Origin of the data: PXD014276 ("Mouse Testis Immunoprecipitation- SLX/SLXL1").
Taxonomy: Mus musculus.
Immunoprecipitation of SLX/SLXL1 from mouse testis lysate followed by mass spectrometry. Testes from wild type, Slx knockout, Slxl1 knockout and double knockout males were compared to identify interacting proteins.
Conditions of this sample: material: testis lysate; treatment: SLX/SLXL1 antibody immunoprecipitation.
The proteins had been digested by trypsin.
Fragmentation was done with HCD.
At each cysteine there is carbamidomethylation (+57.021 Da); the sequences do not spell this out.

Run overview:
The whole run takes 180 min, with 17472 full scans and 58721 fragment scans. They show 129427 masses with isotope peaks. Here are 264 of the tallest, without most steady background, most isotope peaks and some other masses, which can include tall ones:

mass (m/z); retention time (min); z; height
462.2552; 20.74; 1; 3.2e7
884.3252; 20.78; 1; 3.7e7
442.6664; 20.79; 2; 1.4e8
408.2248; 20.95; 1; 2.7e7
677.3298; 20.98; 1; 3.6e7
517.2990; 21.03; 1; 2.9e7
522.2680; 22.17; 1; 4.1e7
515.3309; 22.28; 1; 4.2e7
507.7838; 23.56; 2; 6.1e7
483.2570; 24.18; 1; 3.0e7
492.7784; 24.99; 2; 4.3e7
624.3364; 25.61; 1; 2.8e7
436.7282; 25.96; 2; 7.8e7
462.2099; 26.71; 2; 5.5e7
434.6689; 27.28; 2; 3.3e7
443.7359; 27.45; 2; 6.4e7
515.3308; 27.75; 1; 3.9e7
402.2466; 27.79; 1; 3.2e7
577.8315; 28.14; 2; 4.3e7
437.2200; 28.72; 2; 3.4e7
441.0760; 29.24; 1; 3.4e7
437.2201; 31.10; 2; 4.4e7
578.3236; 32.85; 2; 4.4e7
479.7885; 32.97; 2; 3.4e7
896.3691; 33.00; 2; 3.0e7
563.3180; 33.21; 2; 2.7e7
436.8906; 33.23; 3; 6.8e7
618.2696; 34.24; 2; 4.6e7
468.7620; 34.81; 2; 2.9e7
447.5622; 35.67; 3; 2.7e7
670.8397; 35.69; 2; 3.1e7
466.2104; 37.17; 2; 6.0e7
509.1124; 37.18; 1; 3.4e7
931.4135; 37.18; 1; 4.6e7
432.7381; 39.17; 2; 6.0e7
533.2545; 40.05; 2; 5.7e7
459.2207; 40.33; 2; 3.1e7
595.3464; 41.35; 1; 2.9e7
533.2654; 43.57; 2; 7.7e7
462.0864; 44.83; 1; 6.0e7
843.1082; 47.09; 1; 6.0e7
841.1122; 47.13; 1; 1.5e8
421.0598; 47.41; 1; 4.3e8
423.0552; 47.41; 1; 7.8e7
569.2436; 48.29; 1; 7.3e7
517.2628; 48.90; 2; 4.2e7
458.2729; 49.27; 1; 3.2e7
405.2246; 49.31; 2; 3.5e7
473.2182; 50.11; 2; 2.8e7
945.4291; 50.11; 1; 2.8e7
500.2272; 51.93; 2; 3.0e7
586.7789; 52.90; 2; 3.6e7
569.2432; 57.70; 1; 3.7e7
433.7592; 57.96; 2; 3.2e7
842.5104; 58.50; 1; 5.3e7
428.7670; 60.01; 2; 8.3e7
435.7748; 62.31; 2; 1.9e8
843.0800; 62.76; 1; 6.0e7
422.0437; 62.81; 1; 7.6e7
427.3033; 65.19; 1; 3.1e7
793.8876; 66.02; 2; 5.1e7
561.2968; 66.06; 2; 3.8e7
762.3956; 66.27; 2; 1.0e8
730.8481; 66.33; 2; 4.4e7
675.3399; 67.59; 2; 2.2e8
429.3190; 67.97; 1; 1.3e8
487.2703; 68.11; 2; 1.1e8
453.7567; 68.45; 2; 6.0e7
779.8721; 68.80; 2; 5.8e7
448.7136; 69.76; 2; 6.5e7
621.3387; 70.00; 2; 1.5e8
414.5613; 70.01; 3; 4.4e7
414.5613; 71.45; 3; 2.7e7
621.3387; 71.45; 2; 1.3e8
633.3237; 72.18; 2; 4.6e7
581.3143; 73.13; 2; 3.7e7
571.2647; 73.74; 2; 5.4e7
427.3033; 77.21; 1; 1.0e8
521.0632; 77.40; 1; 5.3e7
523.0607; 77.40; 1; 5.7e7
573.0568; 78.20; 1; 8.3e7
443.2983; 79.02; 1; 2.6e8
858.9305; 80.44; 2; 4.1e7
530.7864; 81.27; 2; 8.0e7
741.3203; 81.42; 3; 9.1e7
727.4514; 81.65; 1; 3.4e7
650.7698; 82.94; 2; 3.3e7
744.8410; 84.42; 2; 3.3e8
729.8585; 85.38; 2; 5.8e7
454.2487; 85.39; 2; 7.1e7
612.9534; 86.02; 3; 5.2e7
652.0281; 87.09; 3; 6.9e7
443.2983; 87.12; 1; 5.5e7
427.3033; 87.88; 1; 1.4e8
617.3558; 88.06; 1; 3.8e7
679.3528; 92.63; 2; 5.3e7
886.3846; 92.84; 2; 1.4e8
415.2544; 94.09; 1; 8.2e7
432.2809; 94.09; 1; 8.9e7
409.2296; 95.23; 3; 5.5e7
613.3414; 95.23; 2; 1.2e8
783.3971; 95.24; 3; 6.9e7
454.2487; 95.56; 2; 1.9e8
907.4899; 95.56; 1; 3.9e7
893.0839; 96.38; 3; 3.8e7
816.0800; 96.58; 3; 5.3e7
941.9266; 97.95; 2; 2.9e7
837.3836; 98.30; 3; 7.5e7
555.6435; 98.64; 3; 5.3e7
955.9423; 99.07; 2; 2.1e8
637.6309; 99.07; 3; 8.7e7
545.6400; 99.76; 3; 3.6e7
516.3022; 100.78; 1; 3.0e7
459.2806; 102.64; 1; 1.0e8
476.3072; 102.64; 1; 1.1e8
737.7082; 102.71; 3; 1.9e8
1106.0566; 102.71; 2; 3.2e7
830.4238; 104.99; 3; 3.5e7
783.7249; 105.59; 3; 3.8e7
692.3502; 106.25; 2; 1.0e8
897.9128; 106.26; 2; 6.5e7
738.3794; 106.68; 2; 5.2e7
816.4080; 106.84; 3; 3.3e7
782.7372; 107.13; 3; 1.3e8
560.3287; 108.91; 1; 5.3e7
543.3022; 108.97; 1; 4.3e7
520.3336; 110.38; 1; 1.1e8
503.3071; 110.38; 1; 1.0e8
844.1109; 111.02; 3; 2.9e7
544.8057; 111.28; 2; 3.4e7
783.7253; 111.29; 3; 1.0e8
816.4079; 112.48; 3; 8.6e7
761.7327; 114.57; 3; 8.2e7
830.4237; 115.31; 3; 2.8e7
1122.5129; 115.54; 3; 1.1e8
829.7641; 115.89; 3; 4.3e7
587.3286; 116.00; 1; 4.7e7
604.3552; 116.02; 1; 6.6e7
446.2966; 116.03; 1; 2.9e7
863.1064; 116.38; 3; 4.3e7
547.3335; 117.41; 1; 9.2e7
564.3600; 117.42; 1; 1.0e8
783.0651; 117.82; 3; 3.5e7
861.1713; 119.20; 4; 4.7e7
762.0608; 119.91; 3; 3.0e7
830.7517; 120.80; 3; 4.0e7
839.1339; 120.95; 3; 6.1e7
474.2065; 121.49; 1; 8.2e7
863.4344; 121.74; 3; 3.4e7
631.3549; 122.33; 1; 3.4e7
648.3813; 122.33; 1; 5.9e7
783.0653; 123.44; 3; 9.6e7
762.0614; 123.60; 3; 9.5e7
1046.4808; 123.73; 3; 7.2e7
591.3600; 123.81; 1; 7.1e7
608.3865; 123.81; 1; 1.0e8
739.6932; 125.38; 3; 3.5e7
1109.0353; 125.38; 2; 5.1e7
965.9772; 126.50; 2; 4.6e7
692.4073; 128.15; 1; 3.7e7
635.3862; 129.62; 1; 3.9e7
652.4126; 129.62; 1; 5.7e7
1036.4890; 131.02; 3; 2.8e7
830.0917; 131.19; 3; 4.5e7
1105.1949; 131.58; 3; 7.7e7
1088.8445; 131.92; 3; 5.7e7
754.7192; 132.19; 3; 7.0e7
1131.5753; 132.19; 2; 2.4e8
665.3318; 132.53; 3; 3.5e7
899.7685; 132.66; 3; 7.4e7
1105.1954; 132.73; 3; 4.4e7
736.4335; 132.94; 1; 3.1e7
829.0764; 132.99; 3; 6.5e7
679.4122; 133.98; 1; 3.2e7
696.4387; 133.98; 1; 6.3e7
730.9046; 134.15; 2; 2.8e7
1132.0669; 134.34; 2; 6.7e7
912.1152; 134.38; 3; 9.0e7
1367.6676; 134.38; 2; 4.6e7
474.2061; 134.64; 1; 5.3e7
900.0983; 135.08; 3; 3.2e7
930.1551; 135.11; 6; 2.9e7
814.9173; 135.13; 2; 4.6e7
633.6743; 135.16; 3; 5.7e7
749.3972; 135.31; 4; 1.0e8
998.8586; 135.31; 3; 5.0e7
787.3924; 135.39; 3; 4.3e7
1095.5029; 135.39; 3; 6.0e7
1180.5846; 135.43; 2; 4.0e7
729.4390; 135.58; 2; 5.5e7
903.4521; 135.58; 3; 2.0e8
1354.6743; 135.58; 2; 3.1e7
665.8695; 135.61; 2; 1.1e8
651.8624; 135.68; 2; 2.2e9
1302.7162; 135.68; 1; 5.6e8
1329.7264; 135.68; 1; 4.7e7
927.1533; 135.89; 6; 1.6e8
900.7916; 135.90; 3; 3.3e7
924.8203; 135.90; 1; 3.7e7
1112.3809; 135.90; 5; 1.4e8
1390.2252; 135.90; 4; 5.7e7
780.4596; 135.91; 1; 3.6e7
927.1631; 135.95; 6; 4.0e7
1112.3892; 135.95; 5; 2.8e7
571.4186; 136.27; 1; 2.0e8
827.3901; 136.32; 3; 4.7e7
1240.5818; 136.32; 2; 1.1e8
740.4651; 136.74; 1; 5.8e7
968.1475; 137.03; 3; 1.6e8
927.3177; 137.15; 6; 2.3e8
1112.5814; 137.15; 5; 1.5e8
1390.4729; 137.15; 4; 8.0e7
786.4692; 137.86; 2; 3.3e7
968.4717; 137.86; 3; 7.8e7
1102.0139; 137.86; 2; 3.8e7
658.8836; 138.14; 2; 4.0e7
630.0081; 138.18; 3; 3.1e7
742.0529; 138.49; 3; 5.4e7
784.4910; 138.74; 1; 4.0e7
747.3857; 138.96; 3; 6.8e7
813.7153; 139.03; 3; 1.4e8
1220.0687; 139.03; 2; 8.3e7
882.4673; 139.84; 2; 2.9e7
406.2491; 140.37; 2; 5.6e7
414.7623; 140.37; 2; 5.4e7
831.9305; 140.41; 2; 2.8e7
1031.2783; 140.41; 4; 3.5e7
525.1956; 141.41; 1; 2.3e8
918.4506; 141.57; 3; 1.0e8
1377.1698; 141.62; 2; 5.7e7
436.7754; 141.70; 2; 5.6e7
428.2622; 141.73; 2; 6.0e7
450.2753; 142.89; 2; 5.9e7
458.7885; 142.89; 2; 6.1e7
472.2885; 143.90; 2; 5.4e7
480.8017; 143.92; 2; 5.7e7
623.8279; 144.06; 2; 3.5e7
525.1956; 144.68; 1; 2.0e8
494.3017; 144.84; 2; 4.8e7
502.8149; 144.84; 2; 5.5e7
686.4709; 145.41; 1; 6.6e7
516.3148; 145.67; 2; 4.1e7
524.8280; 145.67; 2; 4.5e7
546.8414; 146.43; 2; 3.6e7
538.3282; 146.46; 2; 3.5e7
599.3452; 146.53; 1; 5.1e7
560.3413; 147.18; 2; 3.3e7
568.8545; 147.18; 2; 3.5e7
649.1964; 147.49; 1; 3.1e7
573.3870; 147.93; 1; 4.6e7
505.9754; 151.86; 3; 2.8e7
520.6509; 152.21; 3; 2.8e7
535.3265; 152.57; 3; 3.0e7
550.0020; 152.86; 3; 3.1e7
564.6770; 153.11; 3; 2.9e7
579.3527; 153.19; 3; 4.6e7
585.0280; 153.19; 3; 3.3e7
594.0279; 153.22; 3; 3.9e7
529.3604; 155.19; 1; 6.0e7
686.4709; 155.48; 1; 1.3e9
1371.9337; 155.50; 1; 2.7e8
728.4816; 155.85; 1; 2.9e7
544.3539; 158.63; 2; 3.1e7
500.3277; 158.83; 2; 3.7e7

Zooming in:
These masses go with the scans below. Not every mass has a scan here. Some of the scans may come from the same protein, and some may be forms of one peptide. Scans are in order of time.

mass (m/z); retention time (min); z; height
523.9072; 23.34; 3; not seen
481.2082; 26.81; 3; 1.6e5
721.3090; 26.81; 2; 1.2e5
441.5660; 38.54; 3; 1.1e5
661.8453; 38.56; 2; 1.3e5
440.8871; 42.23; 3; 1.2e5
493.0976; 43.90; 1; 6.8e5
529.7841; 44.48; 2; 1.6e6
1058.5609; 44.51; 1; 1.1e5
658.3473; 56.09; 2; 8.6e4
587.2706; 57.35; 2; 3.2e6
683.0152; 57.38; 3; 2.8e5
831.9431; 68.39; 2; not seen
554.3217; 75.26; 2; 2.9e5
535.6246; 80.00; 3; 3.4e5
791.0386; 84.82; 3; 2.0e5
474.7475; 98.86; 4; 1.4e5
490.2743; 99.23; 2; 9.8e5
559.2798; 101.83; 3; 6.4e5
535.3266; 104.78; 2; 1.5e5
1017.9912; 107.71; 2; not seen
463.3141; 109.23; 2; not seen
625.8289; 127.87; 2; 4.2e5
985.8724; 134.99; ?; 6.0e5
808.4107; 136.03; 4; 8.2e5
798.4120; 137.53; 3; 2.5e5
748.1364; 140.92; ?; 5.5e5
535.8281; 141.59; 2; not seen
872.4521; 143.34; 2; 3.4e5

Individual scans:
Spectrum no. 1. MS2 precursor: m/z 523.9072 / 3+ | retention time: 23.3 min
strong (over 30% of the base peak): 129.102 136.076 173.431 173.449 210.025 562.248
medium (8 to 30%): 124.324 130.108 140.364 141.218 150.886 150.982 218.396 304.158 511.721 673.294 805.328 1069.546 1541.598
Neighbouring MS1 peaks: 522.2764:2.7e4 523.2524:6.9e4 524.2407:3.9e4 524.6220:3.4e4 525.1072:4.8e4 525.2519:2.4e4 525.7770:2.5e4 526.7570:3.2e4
What it could be:
1) KSKEEYDQEEER (0.90)
Peak annotations: 136.076 (immonium Y) | 304.158 (y2) | 562.248 (y4) | 805.328 (y6)

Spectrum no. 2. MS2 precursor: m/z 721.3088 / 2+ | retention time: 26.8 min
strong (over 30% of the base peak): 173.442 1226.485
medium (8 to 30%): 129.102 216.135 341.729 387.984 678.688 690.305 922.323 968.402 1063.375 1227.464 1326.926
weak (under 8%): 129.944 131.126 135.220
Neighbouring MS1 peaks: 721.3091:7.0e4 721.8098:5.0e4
What it could be:
1) SKEEYDQEEER (0.90)
Peak annotations: 216.135 (b2) | 690.305 (y5) | 968.402 (y7) | 1226.485 (y9)

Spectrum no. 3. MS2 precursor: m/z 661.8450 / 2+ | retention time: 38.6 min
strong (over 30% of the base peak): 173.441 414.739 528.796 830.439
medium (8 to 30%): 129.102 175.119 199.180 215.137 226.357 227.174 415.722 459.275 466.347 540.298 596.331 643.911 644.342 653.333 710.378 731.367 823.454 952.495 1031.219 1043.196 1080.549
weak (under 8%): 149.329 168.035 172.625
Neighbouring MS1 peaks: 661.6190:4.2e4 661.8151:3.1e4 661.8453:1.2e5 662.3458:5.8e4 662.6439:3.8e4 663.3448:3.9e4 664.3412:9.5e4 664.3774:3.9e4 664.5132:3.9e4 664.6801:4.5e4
What it could be:
1) EIQEINHNVAR (0.99)
Peak annotations: 175.119 (y1) | 215.137 (a2) | 459.275 (y4) | 596.331 (y5) | 653.333 (prec-17(2+)) | 710.378 (y6) | 823.454 (y7) | 952.495 (y8) | 1080.549 (y9)

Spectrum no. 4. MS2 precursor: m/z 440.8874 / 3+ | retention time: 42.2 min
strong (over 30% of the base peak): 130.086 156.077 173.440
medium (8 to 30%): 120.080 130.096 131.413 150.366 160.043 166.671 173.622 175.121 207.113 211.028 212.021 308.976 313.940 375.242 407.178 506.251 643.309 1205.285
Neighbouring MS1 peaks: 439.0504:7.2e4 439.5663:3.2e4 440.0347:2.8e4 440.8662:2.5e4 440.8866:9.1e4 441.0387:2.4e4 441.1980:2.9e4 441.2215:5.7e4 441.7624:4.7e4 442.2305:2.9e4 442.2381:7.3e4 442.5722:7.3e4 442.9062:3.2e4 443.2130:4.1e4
What it could be:
1) TTSFLQHVGGHH (0.90)
Peak annotations: 120.080 (immonium F) | 156.077 (y1) | 407.178 (y4) | 506.251 (y5) | 643.309 (y6)

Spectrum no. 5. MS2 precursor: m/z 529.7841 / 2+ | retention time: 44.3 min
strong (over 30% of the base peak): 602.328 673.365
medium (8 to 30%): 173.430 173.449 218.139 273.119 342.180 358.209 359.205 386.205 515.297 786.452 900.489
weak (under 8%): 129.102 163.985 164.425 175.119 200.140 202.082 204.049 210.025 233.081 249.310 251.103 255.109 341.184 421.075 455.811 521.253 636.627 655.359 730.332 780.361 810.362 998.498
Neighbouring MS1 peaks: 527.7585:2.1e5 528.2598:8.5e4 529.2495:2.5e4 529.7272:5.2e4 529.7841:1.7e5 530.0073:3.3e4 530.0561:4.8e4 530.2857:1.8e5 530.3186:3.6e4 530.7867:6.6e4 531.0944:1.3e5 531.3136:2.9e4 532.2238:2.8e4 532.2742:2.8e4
What it could be:
1) KQEAAPTGTR (0.90)
Peak annotations: 175.119 (y1) | 341.184 (int. AAPT) | 358.209 (a3) | 386.205 (b3) | 602.328 (y6) | 655.359 (y7-18) | 673.365 (y7)

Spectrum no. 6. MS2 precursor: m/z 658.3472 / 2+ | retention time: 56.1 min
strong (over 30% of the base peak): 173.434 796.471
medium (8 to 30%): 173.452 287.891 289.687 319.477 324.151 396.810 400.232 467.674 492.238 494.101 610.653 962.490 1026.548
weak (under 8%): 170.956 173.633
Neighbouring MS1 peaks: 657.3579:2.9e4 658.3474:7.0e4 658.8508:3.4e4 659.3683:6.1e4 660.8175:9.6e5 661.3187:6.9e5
What it could be:
1) TTSTEPSVIPQR (0.90)
Peak annotations: 400.232 (y3) | 796.471 (y7) | 1026.548 (y9)

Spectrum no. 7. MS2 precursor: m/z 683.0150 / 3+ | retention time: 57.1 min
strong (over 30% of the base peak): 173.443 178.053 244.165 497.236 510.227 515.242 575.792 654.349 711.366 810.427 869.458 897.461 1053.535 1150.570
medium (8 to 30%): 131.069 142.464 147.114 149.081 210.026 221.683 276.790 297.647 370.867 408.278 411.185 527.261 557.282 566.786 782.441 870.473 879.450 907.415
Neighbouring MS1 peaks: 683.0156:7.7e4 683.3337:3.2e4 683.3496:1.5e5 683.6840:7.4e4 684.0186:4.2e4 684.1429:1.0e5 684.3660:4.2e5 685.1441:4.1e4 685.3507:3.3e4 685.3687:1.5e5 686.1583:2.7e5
What it could be:
1) RCPTPVVSPPSTNPPSEPK (0.99)
Peak annotations: 147.114 (y1) | 244.165 (y2) | 297.647 (b5-18(2+)) | 411.185 (int. PPSE) | 497.236 (b4-18) | 515.242 (b4) | 527.261 (y10(2+)) | 557.282 (y5) | 566.786 (y11-18(2+)) | 575.792 (y11(2+)) | 654.349 (y6) | 711.366 (b6) | 810.427 (b7) | 879.450 (b8-18) | 897.461 (b8) | 1053.535 (y10) | 1150.570 (y11)

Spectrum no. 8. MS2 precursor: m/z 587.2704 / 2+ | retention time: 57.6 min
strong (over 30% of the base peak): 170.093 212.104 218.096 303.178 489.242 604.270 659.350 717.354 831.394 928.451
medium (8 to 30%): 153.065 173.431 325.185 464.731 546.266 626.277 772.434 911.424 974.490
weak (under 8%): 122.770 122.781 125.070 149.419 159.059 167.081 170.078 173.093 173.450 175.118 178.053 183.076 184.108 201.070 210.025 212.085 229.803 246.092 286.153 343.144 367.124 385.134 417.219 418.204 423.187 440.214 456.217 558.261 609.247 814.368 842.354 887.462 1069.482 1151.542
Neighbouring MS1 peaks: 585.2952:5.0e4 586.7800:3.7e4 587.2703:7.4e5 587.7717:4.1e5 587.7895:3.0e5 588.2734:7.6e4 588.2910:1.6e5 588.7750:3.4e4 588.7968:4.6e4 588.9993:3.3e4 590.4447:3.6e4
What it could be: unidentified
A peptide near this m/z would explain some peaks: EASDLLEQNR [z=2] - 175.118 (y1) | 417.219 (y3) | 546.266 (y4) | 659.350 (y5) | 772.434 (y6) | 887.462 (y7) | 974.490 (y8)

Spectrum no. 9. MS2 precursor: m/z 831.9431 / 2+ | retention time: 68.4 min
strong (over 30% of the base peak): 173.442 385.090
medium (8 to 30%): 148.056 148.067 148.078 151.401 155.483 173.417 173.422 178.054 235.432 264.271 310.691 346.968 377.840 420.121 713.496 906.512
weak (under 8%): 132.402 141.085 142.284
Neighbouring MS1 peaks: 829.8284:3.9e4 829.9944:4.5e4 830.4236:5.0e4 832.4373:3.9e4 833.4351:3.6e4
What it could be: none found

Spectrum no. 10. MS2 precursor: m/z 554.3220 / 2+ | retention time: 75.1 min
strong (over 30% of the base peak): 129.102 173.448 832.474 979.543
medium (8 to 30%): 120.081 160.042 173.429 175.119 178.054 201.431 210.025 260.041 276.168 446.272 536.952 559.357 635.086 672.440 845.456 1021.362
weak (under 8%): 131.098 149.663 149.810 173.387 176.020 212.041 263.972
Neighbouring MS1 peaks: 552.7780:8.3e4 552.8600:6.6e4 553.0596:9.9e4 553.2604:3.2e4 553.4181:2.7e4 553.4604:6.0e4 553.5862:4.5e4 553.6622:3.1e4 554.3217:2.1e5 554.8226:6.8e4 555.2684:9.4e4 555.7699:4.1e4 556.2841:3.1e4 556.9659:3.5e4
What it could be:
1) KFCLLAVTR (0.99)
Peak annotations: 120.081 (immonium F) | 175.119 (y1) | 276.168 (b2) | 446.272 (y4) | 559.357 (y5) | 672.440 (y6) | 832.474 (b7) | 979.543 (y8)

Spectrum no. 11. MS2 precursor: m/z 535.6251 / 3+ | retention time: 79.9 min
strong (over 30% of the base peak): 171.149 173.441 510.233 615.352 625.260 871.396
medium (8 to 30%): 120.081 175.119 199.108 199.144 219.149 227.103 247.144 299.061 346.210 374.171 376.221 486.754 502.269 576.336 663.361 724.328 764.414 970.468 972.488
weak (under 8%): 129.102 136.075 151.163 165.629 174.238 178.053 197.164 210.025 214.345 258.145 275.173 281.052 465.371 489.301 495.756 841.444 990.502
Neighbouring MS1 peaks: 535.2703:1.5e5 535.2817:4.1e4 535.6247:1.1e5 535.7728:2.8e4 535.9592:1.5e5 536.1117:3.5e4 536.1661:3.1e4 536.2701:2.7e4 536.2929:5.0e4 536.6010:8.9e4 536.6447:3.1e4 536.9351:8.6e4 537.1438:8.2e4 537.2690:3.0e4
What it could be:
1) KMELLPETSSLTQK (0.99)
Peak annotations: 129.102 (y1-18) | 258.145 (y2-17) | 275.173 (y2) | 374.171 (int. MEL) | 376.221 (y3) | 486.754 (y9-18(2+)) | 489.301 (y4) | 495.756 (y9(2+)) | 502.269 (b4) | 576.336 (y5) | 615.352 (b5) | 663.361 (y6) | 764.414 (y7) | 841.444 (b7) | 972.488 (y9-18) | 990.502 (y9)
Probable co-eluting peptide: VVFVDYGDR [z=2] - 175.119 (y1) | 199.144 (b2) | 346.210 (b3) | 510.233 (y4) | 625.260 (y5) | 724.328 (y6) | 871.396 (y7)

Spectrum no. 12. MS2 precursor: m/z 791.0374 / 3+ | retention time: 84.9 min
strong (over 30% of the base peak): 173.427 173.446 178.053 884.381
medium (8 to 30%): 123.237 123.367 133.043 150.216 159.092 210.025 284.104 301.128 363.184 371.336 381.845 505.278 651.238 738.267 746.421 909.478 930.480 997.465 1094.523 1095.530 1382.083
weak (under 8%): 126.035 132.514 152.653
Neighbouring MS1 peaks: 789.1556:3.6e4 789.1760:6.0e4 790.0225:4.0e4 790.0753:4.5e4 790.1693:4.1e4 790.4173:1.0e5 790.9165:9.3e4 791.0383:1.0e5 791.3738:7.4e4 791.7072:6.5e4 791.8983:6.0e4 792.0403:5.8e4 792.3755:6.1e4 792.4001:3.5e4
What it could be:
1) IKEEQGLMSTCPLPTCYESK (0.60)
Peak annotations: 133.043 (immonium C(cam)) | 363.184 (y3) | 884.381 (y7) | 997.465 (y8) | 1094.523 (y9) | 1095.530 (y9+i)

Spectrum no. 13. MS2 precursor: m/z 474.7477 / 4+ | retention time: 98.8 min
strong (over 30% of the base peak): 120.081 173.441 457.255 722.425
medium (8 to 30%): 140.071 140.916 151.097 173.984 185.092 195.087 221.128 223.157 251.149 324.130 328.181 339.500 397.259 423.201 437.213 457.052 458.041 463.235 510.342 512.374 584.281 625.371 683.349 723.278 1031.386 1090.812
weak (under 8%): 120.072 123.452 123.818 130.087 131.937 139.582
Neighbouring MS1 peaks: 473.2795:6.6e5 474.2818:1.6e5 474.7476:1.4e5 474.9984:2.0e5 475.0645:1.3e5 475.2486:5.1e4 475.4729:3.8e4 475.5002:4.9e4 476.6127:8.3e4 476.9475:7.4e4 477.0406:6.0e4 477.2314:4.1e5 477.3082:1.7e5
What it could be:
1) ETFVGHELFNPDIHLK (0.90)
Peak annotations: 120.081 (immonium F) | 130.087 (y1-17) | 324.130 (int. GHE) | 397.259 (y3) | 423.201 (int. VGHE) | 437.213 (int. GHEL) | 510.342 (y4) | 625.371 (y5) | 722.425 (y6)

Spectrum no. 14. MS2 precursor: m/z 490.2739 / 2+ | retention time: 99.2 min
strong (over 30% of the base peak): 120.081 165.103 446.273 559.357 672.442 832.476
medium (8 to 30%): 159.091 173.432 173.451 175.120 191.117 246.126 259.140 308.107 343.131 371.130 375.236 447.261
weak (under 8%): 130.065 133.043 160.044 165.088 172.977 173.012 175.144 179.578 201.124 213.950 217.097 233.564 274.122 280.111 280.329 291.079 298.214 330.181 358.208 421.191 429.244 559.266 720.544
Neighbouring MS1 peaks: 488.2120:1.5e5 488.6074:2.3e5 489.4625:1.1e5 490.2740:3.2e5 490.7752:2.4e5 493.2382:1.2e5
Relative to scan 10, this peptide measures about 128.10 Da lighter. Recurring here: that scan's y1, y4, y5 and y6.
What it could be:
1) FCLLAVTR (0.99)
Peak annotations: 120.081 (immonium F) | 133.043 (immonium C(cam)) | 175.120 (y1) | 201.124 (int. VT) | 246.126 (int. CL-28) | 259.140 (y2-17) | 274.122 (int. CL) | 280.111 (a2) | 298.214 (int. LLA) | 308.107 (b2) | 358.208 (y3-17) | 375.236 (y3) | 421.191 (b3) | 429.244 (y4-17) | 446.273 (y4) | 559.357 (y5) | 672.442 (y6) | 832.476 (y7)

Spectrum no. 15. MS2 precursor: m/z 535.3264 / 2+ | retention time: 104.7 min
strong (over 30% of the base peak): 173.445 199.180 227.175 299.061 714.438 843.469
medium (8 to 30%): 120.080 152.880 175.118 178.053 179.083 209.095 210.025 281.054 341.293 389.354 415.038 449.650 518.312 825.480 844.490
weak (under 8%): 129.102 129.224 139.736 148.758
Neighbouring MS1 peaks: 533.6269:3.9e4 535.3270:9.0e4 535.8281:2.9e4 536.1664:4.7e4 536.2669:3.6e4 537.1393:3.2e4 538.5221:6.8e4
What it could be:
1) LLEPVMIVR (0.99)
Peak annotations: 175.118 (y1) | 199.180 (a2) | 227.175 (b2) | 518.312 (y4) | 714.438 (y6) | 843.469 (y7)

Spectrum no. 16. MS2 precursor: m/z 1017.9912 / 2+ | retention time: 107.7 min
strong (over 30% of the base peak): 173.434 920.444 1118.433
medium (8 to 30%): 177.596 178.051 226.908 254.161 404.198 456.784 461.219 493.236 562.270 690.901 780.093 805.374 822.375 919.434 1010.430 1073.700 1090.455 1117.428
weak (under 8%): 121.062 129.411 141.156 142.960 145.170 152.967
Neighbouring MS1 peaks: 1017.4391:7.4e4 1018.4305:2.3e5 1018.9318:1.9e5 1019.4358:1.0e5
What it could be: no confident match

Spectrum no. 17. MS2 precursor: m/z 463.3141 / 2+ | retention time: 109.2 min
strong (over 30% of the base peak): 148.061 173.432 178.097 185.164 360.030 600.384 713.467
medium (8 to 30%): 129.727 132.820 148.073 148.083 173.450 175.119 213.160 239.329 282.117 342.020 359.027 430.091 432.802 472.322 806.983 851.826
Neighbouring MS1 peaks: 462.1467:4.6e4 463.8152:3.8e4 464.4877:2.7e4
What it could be:
1) LVLQALLR (0.98)
Peak annotations: 175.119 (y1) | 185.164 (a2) | 213.160 (b2) | 472.322 (y4) | 600.384 (y5) | 713.467 (y6)

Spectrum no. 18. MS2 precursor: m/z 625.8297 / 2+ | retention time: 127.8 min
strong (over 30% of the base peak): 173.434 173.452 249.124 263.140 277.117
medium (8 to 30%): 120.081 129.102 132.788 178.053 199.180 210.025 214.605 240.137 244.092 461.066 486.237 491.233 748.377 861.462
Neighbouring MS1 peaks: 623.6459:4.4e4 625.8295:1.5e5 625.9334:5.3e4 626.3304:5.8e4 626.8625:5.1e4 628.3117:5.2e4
What it could be:
1) EFLIEKPMPF (0.99)
Peak annotations: 120.081 (immonium F) | 249.124 (a2) | 263.140 (y2) | 277.117 (b2) | 486.237 (int. EKPM) | 491.233 (y4) | 748.377 (y6) | 861.462 (y7)

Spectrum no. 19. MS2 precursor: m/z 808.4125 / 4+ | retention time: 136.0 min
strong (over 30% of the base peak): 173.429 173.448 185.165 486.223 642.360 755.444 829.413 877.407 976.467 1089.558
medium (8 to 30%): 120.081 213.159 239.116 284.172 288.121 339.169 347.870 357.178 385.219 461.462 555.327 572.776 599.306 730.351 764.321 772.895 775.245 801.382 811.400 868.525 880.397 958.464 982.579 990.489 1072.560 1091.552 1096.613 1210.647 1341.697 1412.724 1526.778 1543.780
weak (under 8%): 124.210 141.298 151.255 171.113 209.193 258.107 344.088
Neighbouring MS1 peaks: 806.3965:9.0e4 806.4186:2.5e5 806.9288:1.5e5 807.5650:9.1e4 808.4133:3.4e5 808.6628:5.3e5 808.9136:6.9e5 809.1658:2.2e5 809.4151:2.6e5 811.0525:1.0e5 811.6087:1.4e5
What it could be:
1) VLCAFHTFIPTSAEIMAMNNNLLSGITHK (0.99)
Peak annotations: 120.081 (immonium F) | 171.113 (int. GI) | 185.165 (a2) | 213.159 (b2) | 239.116 (int. HT) | 284.172 (y2) | 288.121 (int. SAE) | 357.178 (int. PTSA) | 385.219 (y3) | 486.223 (int. PTSAE) | 555.327 (y5) | 599.306 (int. PTSAEI) | 642.360 (y6) | 755.444 (y7) | 811.400 (b7-18) | 829.413 (b7) | 868.525 (y8) | 958.464 (b8-18) | 976.467 (b8) | 982.579 (y9) | 1089.558 (b9) | 1096.613 (y10) | 1210.647 (y11) | 1341.697 (y12) | 1412.724 (y13) | 1543.780 (y14)

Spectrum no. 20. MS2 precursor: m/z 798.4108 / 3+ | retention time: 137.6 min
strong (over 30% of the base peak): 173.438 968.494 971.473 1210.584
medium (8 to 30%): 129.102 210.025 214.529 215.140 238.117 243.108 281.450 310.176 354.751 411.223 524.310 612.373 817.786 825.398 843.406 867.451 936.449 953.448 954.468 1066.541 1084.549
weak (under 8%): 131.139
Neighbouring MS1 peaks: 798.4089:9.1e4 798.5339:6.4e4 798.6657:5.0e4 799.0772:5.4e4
What it could be:
1) ELDDKLEQLVNQTDDLLTYK (0.90)
Peak annotations: 129.102 (y1-18) | 215.140 (a2) | 243.108 (int. NQ) | 310.176 (y2) | 411.223 (y3) | 524.310 (y4) | 825.398 (b7-18) | 843.406 (b7) | 867.451 (y7) | 953.448 (b8-18) | 968.494 (y8) | 971.473 (b8) | 1066.541 (b9-18) | 1084.549 (b9) | 1210.584 (y10)

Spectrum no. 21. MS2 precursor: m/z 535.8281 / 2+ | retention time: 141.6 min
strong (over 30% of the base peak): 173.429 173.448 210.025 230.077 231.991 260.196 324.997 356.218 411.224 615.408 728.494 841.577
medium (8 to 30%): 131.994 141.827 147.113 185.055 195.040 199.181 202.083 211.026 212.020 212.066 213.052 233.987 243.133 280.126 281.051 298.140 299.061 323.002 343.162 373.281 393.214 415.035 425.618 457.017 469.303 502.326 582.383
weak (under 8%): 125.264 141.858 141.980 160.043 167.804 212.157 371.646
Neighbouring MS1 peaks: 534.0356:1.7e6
What it could be:
1) DNLILELLK (0.99)
Peak annotations: 147.113 (y1) | 202.083 (a2) | 212.066 (b2-18) | 213.052 (b2-17) | 230.077 (b2) | 260.196 (y2) | 343.162 (b3) | 356.218 (int. ILE) | 373.281 (y3) | 469.303 (y8-18(2+)) | 502.326 (y4) | 615.408 (y5) | 728.494 (y6) | 841.577 (y7)

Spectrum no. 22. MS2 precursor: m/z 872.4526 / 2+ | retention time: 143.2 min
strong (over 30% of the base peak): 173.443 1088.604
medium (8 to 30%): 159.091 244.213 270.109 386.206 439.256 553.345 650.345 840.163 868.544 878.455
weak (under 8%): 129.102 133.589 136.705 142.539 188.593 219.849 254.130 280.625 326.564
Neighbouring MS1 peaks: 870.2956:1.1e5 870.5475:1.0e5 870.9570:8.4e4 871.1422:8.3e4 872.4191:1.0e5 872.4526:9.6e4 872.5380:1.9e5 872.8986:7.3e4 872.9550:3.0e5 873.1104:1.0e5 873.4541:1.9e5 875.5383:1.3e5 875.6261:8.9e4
What it could be:
1) GPDWSIPILDFVEQK (0.90)
Peak annotations: 129.102 (y1-18) | 159.091 (immonium W) | 270.109 (b3) | 386.206 (y3-18) | 439.256 (int. PILD) | 650.345 (y5) | 878.455 (y7) | 1088.604 (y9)

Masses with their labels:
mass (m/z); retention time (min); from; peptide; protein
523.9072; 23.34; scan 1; KSKEEYDQEEER; Cfap36
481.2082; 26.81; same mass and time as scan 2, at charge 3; SKEEYDQEEER; Cfap36
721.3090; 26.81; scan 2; SKEEYDQEEER; Cfap36
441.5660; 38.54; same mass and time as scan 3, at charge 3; EIQEINHNVAR; Tekt1
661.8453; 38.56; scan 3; EIQEINHNVAR; Tekt1
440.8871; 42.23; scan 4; TTSFLQHVGGHH; Hipk4
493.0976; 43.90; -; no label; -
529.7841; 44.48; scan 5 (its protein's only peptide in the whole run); KQEAAPTGTR; Zfp28 (rests on one peptide)
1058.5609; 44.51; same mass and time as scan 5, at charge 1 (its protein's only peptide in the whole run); KQEAAPTGTR; Zfp28 (rests on one peptide)
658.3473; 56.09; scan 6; TTSTEPSVIPQR; Hipk4
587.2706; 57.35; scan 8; no label; -
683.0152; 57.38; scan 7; RCPTPVVSPPSTNPPSEPK; Ly6k
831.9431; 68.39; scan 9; no label; -
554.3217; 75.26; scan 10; KFCLLAVTR; Ly6k
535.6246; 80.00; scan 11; KMELLPETSSLTQK; Cfap36
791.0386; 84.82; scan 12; IKEEQGLMSTCPLPTCYESK (uncertain); Spmip4, if the peptide is right
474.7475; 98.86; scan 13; ETFVGHELFNPDIHLK; Actl7a
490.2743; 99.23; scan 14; FCLLAVTR; Ly6k
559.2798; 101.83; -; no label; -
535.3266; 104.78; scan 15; LLEPVMIVR; Atp6v1e2
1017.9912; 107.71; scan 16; no label; -
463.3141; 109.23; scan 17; LVLQALLR; Atp6v1e2
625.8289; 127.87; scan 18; EFLIEKPMPF; Ly6k
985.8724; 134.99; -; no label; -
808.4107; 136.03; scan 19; VLCAFHTFIPTSAEIMAMNNNLLSGITHK; Spmip4
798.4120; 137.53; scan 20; ELDDKLEQLVNQTDDLLTYK; Tekt1
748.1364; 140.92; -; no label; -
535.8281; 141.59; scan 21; DNLILELLK; Atp6v1e2
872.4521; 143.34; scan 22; GPDWSIPILDFVEQK; Cfap36

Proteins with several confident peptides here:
- Scans 1, 2, 11 and 22: 4 peptides of Cilia- and flagella-associated protein 36 (Cfap36, Q8C6E0). These scans cover residues 22-36, 163-174 and 230-243 of its 343 residues.
- Scans 3 and 20: 2 peptides of Tektin-1 (Tekt1, Q9DAJ2). These scans cover residues 76-95 and 340-350 of its 418 residues.
- Scans 4 and 6: 2 peptides of Homeodomain-interacting protein kinase 4 (Hipk4, Q3V016). These scans cover residues 531-542 and 605-616 of its 616 residues.
- Scans 7, 10, 14 and 18: 4 peptides of Lymphocyte antigen 6K (Ly6k, Q9CWP4). These scans cover residues 45-53 and 68-96 of its 154 residues.
- Scans 15, 17 and 21: 3 peptides of V-type proton ATPase subunit E 2 (Atp6v1e2, Q9D593). These scans cover residues 88-96 and 119-135 of its 226 residues.